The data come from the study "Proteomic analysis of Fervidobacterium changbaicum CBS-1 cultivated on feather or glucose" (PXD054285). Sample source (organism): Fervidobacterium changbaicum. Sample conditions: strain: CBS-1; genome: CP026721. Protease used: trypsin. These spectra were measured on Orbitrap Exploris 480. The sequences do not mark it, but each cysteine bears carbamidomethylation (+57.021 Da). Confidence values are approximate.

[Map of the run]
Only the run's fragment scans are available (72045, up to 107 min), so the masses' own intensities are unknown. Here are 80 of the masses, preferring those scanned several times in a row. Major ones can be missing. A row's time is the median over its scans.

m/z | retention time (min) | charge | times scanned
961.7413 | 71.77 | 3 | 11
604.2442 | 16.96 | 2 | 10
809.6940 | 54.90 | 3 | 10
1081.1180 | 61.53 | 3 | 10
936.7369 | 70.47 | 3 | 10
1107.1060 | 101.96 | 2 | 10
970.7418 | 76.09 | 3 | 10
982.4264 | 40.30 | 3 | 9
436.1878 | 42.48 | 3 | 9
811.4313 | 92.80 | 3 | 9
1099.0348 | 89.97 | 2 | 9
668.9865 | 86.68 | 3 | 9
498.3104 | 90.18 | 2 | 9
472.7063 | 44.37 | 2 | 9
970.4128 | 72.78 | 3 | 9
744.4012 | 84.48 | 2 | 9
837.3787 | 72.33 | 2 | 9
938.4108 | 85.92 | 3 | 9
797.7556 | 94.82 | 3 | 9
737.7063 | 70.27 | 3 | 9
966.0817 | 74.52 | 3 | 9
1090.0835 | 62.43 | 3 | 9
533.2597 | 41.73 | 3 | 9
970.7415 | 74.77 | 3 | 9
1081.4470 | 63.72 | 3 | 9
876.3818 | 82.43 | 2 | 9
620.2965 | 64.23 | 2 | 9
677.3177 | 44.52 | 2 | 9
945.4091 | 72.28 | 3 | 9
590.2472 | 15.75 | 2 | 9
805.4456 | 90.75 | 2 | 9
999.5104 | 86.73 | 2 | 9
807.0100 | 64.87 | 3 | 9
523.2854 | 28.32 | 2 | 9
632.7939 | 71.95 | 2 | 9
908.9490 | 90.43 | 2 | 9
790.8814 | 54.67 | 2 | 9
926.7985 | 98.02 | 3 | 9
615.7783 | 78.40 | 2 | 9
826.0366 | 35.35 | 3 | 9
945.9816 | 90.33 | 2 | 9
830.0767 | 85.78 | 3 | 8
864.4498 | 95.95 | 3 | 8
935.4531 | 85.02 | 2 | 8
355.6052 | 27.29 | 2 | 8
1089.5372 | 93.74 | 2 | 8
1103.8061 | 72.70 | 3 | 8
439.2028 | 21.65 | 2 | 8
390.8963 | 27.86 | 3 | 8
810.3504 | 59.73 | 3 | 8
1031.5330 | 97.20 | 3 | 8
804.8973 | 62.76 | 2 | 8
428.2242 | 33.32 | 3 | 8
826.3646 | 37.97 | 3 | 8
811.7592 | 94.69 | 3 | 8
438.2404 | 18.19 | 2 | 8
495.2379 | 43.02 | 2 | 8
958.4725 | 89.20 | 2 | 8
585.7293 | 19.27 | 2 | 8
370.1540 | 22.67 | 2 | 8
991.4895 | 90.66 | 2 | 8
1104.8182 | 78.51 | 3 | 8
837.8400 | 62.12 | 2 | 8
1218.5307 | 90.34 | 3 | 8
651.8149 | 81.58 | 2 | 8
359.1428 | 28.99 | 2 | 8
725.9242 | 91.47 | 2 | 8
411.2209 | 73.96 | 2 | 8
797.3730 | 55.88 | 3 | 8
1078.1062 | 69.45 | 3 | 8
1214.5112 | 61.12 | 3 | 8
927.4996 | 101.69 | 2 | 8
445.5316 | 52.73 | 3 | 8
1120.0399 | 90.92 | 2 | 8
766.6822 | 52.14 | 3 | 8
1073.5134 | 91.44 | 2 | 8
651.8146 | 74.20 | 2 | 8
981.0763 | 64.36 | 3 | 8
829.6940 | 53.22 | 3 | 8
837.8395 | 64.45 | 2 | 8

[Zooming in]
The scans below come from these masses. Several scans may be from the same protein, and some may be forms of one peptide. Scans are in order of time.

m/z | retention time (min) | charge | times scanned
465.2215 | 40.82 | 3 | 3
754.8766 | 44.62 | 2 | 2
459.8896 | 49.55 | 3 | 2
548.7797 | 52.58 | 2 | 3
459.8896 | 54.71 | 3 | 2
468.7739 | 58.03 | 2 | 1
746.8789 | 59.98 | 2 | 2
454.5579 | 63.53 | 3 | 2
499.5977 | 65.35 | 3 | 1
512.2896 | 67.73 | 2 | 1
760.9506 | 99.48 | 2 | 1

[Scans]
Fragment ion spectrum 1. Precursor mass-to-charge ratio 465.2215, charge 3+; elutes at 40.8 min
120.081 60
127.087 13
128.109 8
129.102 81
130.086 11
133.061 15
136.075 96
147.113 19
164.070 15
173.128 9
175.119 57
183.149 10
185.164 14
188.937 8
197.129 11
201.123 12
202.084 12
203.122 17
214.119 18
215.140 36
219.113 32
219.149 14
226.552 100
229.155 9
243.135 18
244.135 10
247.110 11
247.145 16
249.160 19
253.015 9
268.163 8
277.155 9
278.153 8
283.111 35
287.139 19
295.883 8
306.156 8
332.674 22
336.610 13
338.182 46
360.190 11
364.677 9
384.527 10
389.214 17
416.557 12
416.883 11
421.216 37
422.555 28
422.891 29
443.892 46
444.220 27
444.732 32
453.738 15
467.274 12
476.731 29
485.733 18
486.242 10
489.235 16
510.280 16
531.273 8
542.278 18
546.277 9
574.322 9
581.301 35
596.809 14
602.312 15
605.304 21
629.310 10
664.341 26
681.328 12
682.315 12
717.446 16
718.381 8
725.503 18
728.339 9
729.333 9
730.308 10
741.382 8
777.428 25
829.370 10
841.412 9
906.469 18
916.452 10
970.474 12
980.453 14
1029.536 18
Proposed peptides:
1. M[+15.9949]YIELM[+15.9949]DKYR [0.99]
Protein: Methionine--tRNA ligase (metG, A0ABX5QQR1)
Peak identities: y1 at 175.119 | y2 at 338.182 | y4 at 581.301 | y5 at 728.339 | y5²⁺ at 364.677 | y6 at 841.412 | y6²⁺ at 421.216 | y7 at 970.474 | y7²⁺ at 485.733 | y8²⁺ at 542.278 | y5-CH4SO at 664.341 | y5-CH4SO²⁺ at 332.674 | y6-CH4SO at 777.428 | y6-CH4SO²⁺ at 389.214 | y7-CH4SO at 906.469 | y7-CH4SO²⁺ at 453.738 | y7-H2O²⁺ at 476.731 | y8-CH4SO²⁺ at 510.280 | b2-CH4SO at 247.110 | b3-CH4SO at 360.190 | b4-CH4SO at 489.235 | a2 at 283.111 | imm. Y at 136.075

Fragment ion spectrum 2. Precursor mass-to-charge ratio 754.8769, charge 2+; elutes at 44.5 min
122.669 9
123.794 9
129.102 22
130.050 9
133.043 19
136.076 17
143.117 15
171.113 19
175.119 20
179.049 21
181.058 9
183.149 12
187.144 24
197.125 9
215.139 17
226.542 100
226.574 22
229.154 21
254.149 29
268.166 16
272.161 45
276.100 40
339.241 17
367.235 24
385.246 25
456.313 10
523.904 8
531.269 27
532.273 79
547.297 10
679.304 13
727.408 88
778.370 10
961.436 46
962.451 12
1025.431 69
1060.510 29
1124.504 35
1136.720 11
Proposed peptides:
1. VATLVSCVM[+15.9949]PNSSK [0.99]
Protein: Methionine--tRNA ligase (metG, A0ABX5QQR1)
Peak identities: y5 at 532.273 | y6 at 679.304 | y7 at 778.370 | y9 at 1025.431 | y10 at 1124.504 | b2 at 171.113 | b3 at 272.161 | b4 at 385.246 | y1-H2O at 129.102 | y9-CH4SO at 961.436 | y10-CH4SO at 1060.510 | b3-H2O at 254.149 | b4-H2O at 367.235 | a2 at 143.117 | imm. C(cam) at 133.043

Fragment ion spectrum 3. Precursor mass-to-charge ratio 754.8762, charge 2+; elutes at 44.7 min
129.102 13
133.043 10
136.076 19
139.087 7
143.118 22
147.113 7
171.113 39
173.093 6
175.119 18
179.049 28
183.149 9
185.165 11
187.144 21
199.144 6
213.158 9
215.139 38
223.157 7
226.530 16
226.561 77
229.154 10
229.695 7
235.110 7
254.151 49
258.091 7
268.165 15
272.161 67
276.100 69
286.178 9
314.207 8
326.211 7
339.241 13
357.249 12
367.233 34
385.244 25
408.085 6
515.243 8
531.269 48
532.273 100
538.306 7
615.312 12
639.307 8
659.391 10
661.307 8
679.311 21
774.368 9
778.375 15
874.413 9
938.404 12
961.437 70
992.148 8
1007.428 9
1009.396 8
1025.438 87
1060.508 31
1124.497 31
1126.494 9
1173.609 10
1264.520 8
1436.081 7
The same precursor as scan 2 and at about the same time. The peaks in common include that scan's b2, b3, b4, y5, y6, y7, y9 and y10.
Proposed peptides:
1. VATLVSCVM[+15.9949]PNSSK [0.99]
Protein: Methionine--tRNA ligase (metG, A0ABX5QQR1)
Peak identities: y1 at 147.113 | y5 at 532.273 | y6 at 679.311 | y7 at 778.375 | y8 at 938.404 | y9 at 1025.438 | y10 at 1124.497 | b2 at 171.113 | b3 at 272.161 | b4 at 385.244 | y1-H2O at 129.102 | y5-NH3 at 515.243 | y6-CH4SO at 615.312 | y8-CH4SO at 874.413 | y9-CH4SO at 961.437 | y9-H2O at 1007.428 | y10-CH4SO at 1060.508 | b3-H2O at 254.151 | b4-H2O at 367.233 | a2 at 143.118 | a4 at 357.249 | internal AT at 173.093 | internal LV-CO at 185.165 | internal TL-CO at 187.144 | internal LV at 213.158 | internal TL at 215.139 | internal ATL-H2O at 268.165 | internal ATL at 286.178 | internal TLV at 314.207 | imm. C(cam) at 133.043

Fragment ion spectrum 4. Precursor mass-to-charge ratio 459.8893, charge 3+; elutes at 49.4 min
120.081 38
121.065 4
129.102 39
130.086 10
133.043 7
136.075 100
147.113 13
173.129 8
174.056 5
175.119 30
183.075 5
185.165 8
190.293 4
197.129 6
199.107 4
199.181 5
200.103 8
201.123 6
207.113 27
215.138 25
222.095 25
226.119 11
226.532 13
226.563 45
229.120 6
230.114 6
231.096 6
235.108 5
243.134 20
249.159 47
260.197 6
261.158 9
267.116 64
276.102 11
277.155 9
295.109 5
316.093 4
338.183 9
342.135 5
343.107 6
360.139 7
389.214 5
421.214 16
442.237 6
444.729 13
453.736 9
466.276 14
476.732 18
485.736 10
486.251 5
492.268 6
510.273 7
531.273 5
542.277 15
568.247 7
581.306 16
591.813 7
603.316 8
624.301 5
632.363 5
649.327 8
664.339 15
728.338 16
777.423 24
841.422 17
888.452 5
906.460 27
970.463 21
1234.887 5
Compared with scan 1, the neutral mass is about 16.00 Da lighter. Shared peaks include that scan's y2, y4, y5, y6, y6²⁺, y7, y7²⁺ and y8²⁺.
Proposed peptides:
1. MYIELM[+15.9949]DKYR [0.99]
Protein: Methionine--tRNA ligase (metG, A0ABX5QQR1)
Peak identities: y1 at 175.119 | y2 at 338.183 | y3 at 466.276 | y4 at 581.306 | y5 at 728.338 | y6 at 841.422 | y6²⁺ at 421.214 | y7 at 970.463 | y7²⁺ at 485.736 | y8²⁺ at 542.277 | b2 at 295.109 | y5-CH4SO at 664.339 | y6-CH4SO at 777.423 | y6-CH4SO²⁺ at 389.214 | y7-CH4SO at 906.460 | y7-CH4SO²⁺ at 453.736 | y7-H2O²⁺ at 476.732 | a2 at 267.116 | imm. Y at 136.075

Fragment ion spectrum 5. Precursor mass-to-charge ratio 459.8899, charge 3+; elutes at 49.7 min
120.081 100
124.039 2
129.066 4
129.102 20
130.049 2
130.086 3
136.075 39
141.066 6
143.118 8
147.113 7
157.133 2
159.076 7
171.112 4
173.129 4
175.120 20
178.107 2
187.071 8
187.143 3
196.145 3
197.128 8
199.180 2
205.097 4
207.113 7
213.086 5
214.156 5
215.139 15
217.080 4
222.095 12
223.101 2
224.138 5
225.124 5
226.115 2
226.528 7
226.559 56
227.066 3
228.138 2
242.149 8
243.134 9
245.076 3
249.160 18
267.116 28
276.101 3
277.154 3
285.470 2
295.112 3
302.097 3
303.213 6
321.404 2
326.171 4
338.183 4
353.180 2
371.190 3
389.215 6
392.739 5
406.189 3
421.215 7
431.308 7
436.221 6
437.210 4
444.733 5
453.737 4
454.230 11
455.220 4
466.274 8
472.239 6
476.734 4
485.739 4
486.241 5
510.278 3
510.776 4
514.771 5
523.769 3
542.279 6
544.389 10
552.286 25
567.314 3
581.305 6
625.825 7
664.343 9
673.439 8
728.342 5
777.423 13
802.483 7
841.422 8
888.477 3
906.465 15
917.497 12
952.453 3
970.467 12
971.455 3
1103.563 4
The same precursor as scan 4 and at about the same time. Shared peaks include that scan's y3, y4, y5, y6, y6²⁺, y7, y7²⁺ and y8²⁺.
Proposed peptides:
1. MYIELM[+15.9949]DKYR [0.99]
Protein: Methionine--tRNA ligase (metG, A0ABX5QQR1)
Peak identities: y1 at 175.120 | y2 at 338.183 | y3 at 466.274 | y4 at 581.305 | y5 at 728.342 | y6 at 841.422 | y6²⁺ at 421.215 | y7 at 970.467 | y7²⁺ at 485.739 | y8²⁺ at 542.279 | b2 at 295.112 | y5-CH4SO at 664.343 | y6-CH4SO at 777.423 | y6-CH4SO²⁺ at 389.215 | y7-CH4SO at 906.465 | y7-H2O at 952.453 | y7-CH4SO²⁺ at 453.737 | y7-H2O²⁺ at 476.734 | y8-CH4SO²⁺ at 510.278 | a2 at 267.116 | imm. Y at 136.075 | y7²⁺ isotope at 486.241 | y8-CH4SO²⁺ isotope at 510.776

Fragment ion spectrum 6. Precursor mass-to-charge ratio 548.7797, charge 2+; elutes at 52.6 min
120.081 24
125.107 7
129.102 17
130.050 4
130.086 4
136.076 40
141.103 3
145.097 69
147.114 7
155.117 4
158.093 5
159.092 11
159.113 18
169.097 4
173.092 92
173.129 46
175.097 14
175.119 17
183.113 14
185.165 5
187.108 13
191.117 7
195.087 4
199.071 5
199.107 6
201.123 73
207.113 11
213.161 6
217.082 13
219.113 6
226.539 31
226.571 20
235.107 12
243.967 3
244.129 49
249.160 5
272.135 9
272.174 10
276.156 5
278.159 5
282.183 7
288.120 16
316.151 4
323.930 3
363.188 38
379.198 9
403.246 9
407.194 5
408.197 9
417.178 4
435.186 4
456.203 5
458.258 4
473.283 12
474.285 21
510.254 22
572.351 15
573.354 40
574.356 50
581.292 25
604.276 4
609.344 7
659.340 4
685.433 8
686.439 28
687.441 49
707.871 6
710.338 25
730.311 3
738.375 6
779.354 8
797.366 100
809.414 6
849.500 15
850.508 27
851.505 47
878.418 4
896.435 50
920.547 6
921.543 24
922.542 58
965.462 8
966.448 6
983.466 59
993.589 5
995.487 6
Proposed peptides:
1. LSVSEAFSEK [0.99]
Protein: Methionine--tRNA ligase (metG, A0ABX5QQR1)
Peak identities: y1 at 147.114 | y2 at 276.156 | y3 at 363.188 | y4 at 510.254 | y5 at 581.292 | y6 at 710.338 | y7 at 797.366 | y8 at 896.435 | y9 at 983.466 | b2 at 201.123 | y1-H2O at 129.102 | y1-NH3 at 130.086 | y7-H2O at 779.354 | y8-H2O at 878.418 | y9-H2O at 965.462 | y9-NH3 at 966.448 | b2-H2O at 183.113 | b3-H2O at 282.183 | a2 at 173.129 | internal SEA at 288.120 | internal VSE at 316.151 | internal SEAF at 435.186 | imm. F at 120.081

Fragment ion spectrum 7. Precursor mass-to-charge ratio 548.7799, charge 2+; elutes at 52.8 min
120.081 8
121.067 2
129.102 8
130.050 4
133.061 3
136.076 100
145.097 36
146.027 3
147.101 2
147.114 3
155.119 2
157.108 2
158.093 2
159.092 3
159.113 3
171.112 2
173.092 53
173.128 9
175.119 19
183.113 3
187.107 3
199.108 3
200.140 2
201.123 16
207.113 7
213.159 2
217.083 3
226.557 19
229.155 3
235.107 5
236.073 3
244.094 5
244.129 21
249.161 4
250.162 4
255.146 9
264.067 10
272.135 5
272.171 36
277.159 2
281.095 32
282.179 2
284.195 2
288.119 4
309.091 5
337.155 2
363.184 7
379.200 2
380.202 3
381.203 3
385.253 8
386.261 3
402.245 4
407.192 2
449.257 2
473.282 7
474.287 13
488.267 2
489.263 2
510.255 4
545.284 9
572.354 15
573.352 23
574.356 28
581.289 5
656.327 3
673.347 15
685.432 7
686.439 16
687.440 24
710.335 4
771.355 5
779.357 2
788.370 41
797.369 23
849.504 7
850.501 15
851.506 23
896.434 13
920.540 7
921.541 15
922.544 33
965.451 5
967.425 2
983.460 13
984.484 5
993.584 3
Same precursor as scan 6 and at about the same time. Recurring here: scan 6's y1, y3, y4, y5, y6, y7, y8 and y9.
Proposed peptides:
1. LSVSEAFSEK [0.90]
Protein: Methionine--tRNA ligase (metG, A0ABX5QQR1)
Peak identities: y1 at 147.114 | y3 at 363.184 | y4 at 510.255 | y5 at 581.289 | y6 at 710.335 | y7 at 797.369 | y8 at 896.434 | y9 at 983.460 | b2 at 201.123 | y1-H2O at 129.102 | y7-H2O at 779.357 | y9-H2O at 965.451 | b2-H2O at 183.113 | b3-H2O at 282.179 | a2 at 173.128 | imm. F at 120.081

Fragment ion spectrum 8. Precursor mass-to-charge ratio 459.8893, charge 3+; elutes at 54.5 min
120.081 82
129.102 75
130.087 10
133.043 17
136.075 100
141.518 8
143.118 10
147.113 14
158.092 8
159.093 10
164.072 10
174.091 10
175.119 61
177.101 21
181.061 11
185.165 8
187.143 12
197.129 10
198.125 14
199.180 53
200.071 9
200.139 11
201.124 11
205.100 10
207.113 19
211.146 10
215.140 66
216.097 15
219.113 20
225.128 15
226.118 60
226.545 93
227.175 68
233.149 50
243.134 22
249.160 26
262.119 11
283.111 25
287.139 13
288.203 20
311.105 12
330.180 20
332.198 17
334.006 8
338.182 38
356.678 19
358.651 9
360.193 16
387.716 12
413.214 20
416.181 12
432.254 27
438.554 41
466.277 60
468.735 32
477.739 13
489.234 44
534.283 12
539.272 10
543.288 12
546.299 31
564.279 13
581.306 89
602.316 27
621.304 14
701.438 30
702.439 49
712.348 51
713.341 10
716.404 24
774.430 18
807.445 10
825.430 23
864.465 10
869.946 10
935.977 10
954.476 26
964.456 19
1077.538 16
The same precursor as scan 4, but 5 min later. A modification may sit on another residue here, which would move the fragments between the two sites. The peaks in common include scan 4's y1, y2, y3 and y4.
Proposed peptides:
1. M[+15.9949]YIELMDKYR [0.99]
Protein: Methionine--tRNA ligase (metG, A0ABX5QQR1)
Peak identities: y1 at 175.119 | y2 at 338.182 | y3 at 466.277 | y4 at 581.306 | y5 at 712.348 | y5²⁺ at 356.678 | y6 at 825.430 | y6²⁺ at 413.214 | y7 at 954.476 | y7²⁺ at 477.739 | y8²⁺ at 534.283 | b2 at 311.105 | y1-NH3 at 158.092 | y3-NH3²⁺ at 225.128 | y4-NH3 at 564.279 | y7-H2O²⁺ at 468.735 | b3-CH4SO at 360.193 | b4-CH4SO at 489.234 | b5-CH4SO at 602.316 | a2 at 283.111 | precursor-CH4SO³⁺ at 438.554 | imm. Y at 136.075

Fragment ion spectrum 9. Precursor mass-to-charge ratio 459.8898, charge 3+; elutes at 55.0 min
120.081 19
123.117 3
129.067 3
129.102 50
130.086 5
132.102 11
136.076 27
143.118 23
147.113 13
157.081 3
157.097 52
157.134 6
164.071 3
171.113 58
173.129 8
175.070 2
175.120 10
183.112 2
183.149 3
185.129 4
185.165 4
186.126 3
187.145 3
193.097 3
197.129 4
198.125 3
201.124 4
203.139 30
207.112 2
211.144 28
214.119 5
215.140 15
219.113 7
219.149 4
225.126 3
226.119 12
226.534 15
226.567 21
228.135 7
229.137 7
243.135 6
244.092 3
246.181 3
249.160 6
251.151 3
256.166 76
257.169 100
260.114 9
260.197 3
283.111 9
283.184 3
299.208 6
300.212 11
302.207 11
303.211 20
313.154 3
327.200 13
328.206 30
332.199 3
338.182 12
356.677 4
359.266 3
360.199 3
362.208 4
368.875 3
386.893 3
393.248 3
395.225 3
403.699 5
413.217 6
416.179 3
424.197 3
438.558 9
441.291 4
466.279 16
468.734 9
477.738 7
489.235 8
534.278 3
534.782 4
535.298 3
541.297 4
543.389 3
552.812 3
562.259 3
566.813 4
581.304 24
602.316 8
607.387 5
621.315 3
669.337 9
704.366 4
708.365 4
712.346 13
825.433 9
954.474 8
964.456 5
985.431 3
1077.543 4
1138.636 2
The same precursor as scan 5, but 5 min later. A modification may sit on another residue here, which would move the fragments between the two sites. Recurring here: scan 5's y1, y2, y3 and y4.
Proposed peptides:
1. M[+15.9949]YIELMDKYR [0.99]
Protein: Methionine--tRNA ligase (metG, A0ABX5QQR1)
Peak identities: y1 at 175.120 | y2 at 338.182 | y3 at 466.279 | y4 at 581.304 | y5 at 712.346 | y5²⁺ at 356.677 | y6 at 825.433 | y6²⁺ at 413.217 | y7 at 954.474 | y7²⁺ at 477.738 | y8²⁺ at 534.278 | b3 at 424.197 | y3-NH3²⁺ at 225.126 | y7-H2O²⁺ at 468.734 | b4-CH4SO at 489.235 | b5-CH4SO at 602.316 | a2 at 283.111 | precursor-CH4SO³⁺ at 438.558 | imm. Y at 136.076

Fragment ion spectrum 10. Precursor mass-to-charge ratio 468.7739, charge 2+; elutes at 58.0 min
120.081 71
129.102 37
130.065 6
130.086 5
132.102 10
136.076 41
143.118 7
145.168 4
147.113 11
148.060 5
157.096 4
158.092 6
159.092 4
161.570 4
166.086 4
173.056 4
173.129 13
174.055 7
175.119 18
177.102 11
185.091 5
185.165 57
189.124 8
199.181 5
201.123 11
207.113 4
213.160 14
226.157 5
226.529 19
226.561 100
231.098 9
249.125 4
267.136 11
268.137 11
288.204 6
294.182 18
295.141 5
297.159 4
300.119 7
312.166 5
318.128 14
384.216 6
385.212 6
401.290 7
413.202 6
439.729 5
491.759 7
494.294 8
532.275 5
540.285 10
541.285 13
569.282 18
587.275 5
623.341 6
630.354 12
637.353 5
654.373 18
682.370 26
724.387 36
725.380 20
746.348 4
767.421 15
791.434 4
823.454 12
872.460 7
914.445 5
Proposed peptides:
1. LVTESIFK [0.99]
Protein: Methionine--tRNA ligase (metG, A0ABX5QQR1)
Peak identities: y1 at 147.113 | y2 at 294.182 | y4 at 494.294 | y5 at 623.341 | y6 at 724.387 | y7 at 823.454 | b2 at 213.160 | y1-H2O at 129.102 | y1-NH3 at 130.086 | a2 at 185.165 | internal TES-H2O at 300.119 | internal TES at 318.128 | imm. F at 120.081

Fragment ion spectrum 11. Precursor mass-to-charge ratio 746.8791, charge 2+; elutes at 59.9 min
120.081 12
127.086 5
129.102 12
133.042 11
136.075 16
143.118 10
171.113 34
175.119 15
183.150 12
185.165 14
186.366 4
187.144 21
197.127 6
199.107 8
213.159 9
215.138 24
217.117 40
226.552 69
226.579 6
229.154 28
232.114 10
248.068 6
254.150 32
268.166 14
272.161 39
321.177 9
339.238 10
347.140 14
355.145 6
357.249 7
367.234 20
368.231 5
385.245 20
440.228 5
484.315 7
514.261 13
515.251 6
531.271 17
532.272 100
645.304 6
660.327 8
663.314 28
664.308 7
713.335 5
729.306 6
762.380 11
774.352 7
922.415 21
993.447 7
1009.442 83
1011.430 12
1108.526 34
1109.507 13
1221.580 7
Against scan 3, this peptide measures about 15.99 Da lighter. The peaks in common include scan 3's b2, b3, b4 and y5. Moved by the same mass: scan 3's y6 to 663.314, y7 to 762.380, y8 to 922.415, y9 to 1009.442, y10 to 1108.526.
Proposed peptides:
1. VATLVSCVMPNSSK [0.99]
Protein: Methionine--tRNA ligase (metG, A0ABX5QQR1)
Peak identities: y3 at 321.177 | y5 at 532.272 | y6 at 663.314 | y7 at 762.380 | y8 at 922.415 | y9 at 1009.442 | y10 at 1108.526 | b2 at 171.113 | b3 at 272.161 | b4 at 385.245 | b5 at 484.315 | y1-H2O at 129.102 | y2-NH3 at 217.117 | y5-H2O at 514.261 | y5-NH3 at 515.251 | y6-H2O at 645.304 | b3-H2O at 254.150 | b4-H2O at 367.234 | a2 at 143.118 | a4 at 357.249 | internal LV-CO at 185.165 | internal TL-CO at 187.144 | internal TL-H2O at 197.127 | internal LV at 213.159 | internal TL at 215.138 | internal SC at 248.068 | internal VSC at 347.140 | imm. C(cam) at 133.042

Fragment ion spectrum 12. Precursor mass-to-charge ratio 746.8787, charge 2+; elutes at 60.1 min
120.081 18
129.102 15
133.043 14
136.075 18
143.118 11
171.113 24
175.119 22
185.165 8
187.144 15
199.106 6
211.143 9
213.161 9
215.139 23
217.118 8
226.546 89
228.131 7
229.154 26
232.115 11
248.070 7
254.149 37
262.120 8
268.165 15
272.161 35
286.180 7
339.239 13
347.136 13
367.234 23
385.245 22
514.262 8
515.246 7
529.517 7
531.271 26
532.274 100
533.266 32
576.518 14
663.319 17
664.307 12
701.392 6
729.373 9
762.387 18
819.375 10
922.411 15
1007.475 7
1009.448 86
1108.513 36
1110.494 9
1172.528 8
Same precursor as scan 11 and at about the same time. The peaks in common include that scan's b3, b4, y5, y6, y7, y8, y9 and y10.
Proposed peptides:
1. VATLVSCVMPNSSK [0.99]
Protein: Methionine--tRNA ligase (metG, A0ABX5QQR1)
Peak identities: y5 at 532.274 | y6 at 663.319 | y7 at 762.387 | y8 at 922.411 | y9 at 1009.448 | y10 at 1108.513 | b2 at 171.113 | b3 at 272.161 | b4 at 385.245 | y1-H2O at 129.102 | y2-NH3 at 217.118 | y5-H2O at 514.262 | y5-NH3 at 515.246 | b3-H2O at 254.149 | b4-H2O at 367.234 | a2 at 143.118 | internal LV-CO at 185.165 | internal TL-CO at 187.144 | internal LV at 213.161 | internal TL at 215.139 | internal SC at 248.070 | internal VSC at 347.136 | imm. C(cam) at 133.043

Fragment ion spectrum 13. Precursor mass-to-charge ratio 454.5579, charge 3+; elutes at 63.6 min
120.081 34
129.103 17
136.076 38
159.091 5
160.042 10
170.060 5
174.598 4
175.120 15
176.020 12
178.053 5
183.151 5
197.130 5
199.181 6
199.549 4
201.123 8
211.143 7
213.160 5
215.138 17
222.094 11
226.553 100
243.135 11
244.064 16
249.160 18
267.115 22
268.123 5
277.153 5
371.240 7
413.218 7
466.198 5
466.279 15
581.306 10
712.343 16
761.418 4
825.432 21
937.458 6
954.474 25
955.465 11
Compared with scan 4, this peptide measures about 15.99 Da lighter. Recurring here: that scan's y1, y3 and y4. Shifted by that mass, divided by the ion's charge: scan 4's y5 to 712.343, y6 to 825.432, y6²⁺ to 413.218, y7 to 954.474.
Proposed peptides:
1. MYIELMDKYR [0.99]
Protein: Methionine--tRNA ligase (metG, A0ABX5QQR1)
Peak identities: y1 at 175.120 | y3 at 466.279 | y4 at 581.306 | y5 at 712.343 | y6 at 825.432 | y6²⁺ at 413.218 | y7 at 954.474 | a2 at 267.115 | imm. Y at 136.076

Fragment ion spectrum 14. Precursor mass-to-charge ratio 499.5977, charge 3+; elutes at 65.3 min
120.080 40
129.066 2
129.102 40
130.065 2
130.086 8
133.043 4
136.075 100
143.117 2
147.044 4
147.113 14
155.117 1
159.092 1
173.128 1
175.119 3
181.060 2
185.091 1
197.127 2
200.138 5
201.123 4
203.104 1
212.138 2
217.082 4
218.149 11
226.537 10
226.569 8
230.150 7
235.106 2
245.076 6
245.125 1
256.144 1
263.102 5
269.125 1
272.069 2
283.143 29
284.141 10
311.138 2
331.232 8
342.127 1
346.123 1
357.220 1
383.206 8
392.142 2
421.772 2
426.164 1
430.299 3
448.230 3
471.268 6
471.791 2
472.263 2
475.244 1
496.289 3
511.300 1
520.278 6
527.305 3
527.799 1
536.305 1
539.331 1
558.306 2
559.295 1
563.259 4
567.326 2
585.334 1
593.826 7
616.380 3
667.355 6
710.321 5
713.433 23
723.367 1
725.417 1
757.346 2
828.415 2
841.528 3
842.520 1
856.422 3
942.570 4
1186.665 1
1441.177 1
Proposed peptides:
1. YFDETKPWVLAK [0.99]
Protein: Methionine--tRNA ligase (metG, A0ABX5QQR1)
Peak identities: y1 at 147.113 | y2 at 218.149 | y3 at 331.232 | y4 at 430.299 | y5 at 616.380 | y6 at 713.433 | y6²⁺ at 357.220 | y7 at 841.528 | y8 at 942.570 | y8²⁺ at 471.791 | y10²⁺ at 593.826 | y11²⁺ at 667.355 | b2 at 311.138 | b3 at 426.164 | y1-H2O at 129.102 | y1-NH3 at 130.086 | y2-H2O at 200.138 | y2-NH3 at 201.123 | y9-H2O²⁺ at 527.305 | y9-NH3²⁺ at 527.799 | a2 at 283.143 | internal TK-H2O at 212.138 | internal DE-CO at 217.082 | internal TK at 230.150 | internal FD-CO at 235.106 | internal DE at 245.076 | internal PW-CO at 256.144 | internal FD at 263.102 | internal PW at 284.141 | internal DET at 346.123 | internal PWV at 383.206 | internal FDE at 392.142 | internal PWVL at 496.289 | internal KPWV at 511.300 | internal PWVLA at 567.326 | imm. F at 120.080 | imm. Y at 136.075 | imm. W at 159.092

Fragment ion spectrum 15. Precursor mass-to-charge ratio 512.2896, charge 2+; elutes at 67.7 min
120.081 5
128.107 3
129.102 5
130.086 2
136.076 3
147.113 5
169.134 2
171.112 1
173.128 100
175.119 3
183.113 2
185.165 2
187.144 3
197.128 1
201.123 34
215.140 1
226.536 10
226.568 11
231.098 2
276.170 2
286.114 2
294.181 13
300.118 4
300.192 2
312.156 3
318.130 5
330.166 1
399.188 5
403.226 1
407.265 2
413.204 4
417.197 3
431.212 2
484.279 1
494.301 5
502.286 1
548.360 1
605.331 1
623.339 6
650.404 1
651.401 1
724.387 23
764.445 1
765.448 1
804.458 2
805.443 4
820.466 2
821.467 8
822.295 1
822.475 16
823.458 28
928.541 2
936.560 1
Relative to scan 10, this peptide measures about 87.03 Da heavier. Shared peaks include that scan's y1, y2, y4, y5, y6 and y7. Moved by the same mass: that scan's b2 to 300.192 (b3 here).
Proposed peptides:
1. SLVTESIFK [0.99]
Protein: Methionine--tRNA ligase (metG, A0ABX5QQR1)
Peak identities: y1 at 147.113 | y2 at 294.181 | y3 at 407.265 | y4 at 494.301 | y5 at 623.339 | y6 at 724.387 | y7 at 823.458 | b2 at 201.123 | b3 at 300.192 | y1-H2O at 129.102 | y1-NH3 at 130.086 | y2-H2O at 276.170 | y5-H2O at 605.331 | y7-H2O at 805.443 | y7-H2O²⁺ at 403.226 | b2-H2O at 183.113 | a2 at 173.128 | internal TE at 231.098 | internal TES-H2O at 300.118 | internal VTE-H2O at 312.156 | internal TES at 318.130 | internal VTE at 330.166 | internal VTES at 417.197 | internal TESI at 431.212 | imm. F at 120.081

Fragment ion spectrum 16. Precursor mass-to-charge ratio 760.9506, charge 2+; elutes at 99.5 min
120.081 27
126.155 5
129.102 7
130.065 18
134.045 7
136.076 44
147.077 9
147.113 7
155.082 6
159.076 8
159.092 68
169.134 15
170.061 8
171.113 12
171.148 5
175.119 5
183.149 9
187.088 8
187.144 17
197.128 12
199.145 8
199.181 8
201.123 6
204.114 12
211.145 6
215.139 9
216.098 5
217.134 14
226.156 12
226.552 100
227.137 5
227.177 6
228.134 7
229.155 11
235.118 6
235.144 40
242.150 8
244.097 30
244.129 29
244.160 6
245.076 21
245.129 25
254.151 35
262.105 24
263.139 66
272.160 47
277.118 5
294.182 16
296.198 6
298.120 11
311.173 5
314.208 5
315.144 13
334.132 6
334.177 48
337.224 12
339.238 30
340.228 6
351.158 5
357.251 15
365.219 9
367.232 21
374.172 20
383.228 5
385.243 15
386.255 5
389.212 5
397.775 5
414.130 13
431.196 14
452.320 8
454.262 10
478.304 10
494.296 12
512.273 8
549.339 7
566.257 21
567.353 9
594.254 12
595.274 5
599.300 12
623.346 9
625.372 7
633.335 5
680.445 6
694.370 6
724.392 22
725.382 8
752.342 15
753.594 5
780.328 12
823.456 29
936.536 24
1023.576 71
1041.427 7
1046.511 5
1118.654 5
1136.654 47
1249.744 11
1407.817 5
Relative to scan 15, this peptide measures about 497.32 Da heavier. Shared peaks include scan 15's y1, y2, y4, y5, y6 and y7.
Proposed peptides:
1. LGTILSLVTESIFK [0.99]
Protein: Methionine--tRNA ligase (metG, A0ABX5QQR1)
Peak identities: y1 at 147.113 | y2 at 294.182 | y4 at 494.296 | y5 at 623.346 | y6 at 724.392 | y7 at 823.456 | y8 at 936.536 | y9 at 1023.576 | y10 at 1136.654 | y11 at 1249.744 | y11²⁺ at 625.372 | y13 at 1407.817 | b2 at 171.113 | b3 at 272.160 | b4 at 385.243 | y1-H2O at 129.102 | y10-H2O at 1118.654 | b3-H2O at 254.151 | b4-H2O at 367.232 | b6-H2O at 567.353 | b7-H2O at 680.445 | a4 at 357.251 | internal ILS-H2O at 296.198 | internal ILS at 314.208 | imm. F at 120.081

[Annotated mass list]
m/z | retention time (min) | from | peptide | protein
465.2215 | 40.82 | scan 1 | M[+15.9949]YIELM[+15.9949]DKYR | metG
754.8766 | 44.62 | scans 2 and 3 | VATLVSCVM[+15.9949]PNSSK | metG
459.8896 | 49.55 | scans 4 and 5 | MYIELM[+15.9949]DKYR | metG
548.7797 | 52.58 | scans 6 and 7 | LSVSEAFSEK | metG
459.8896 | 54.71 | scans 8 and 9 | M[+15.9949]YIELMDKYR | metG
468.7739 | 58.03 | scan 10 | LVTESIFK | metG
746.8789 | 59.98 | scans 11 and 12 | VATLVSCVMPNSSK | metG
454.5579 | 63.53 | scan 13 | MYIELMDKYR | metG
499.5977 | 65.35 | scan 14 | YFDETKPWVLAK | metG
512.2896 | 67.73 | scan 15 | SLVTESIFK | metG
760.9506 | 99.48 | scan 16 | LGTILSLVTESIFK | metG

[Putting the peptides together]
- Scans 1, 2, 3, 4, 5, 6, 7, 8, 9, 10, 11, 12, 13, 14, 15 and 16: 7 peptides of Methionine--tRNA ligase (metG, A0ABX5QQR1). These scans cover residues 397-406, 424-435, 442-469 and 475-484 of its 655 residues.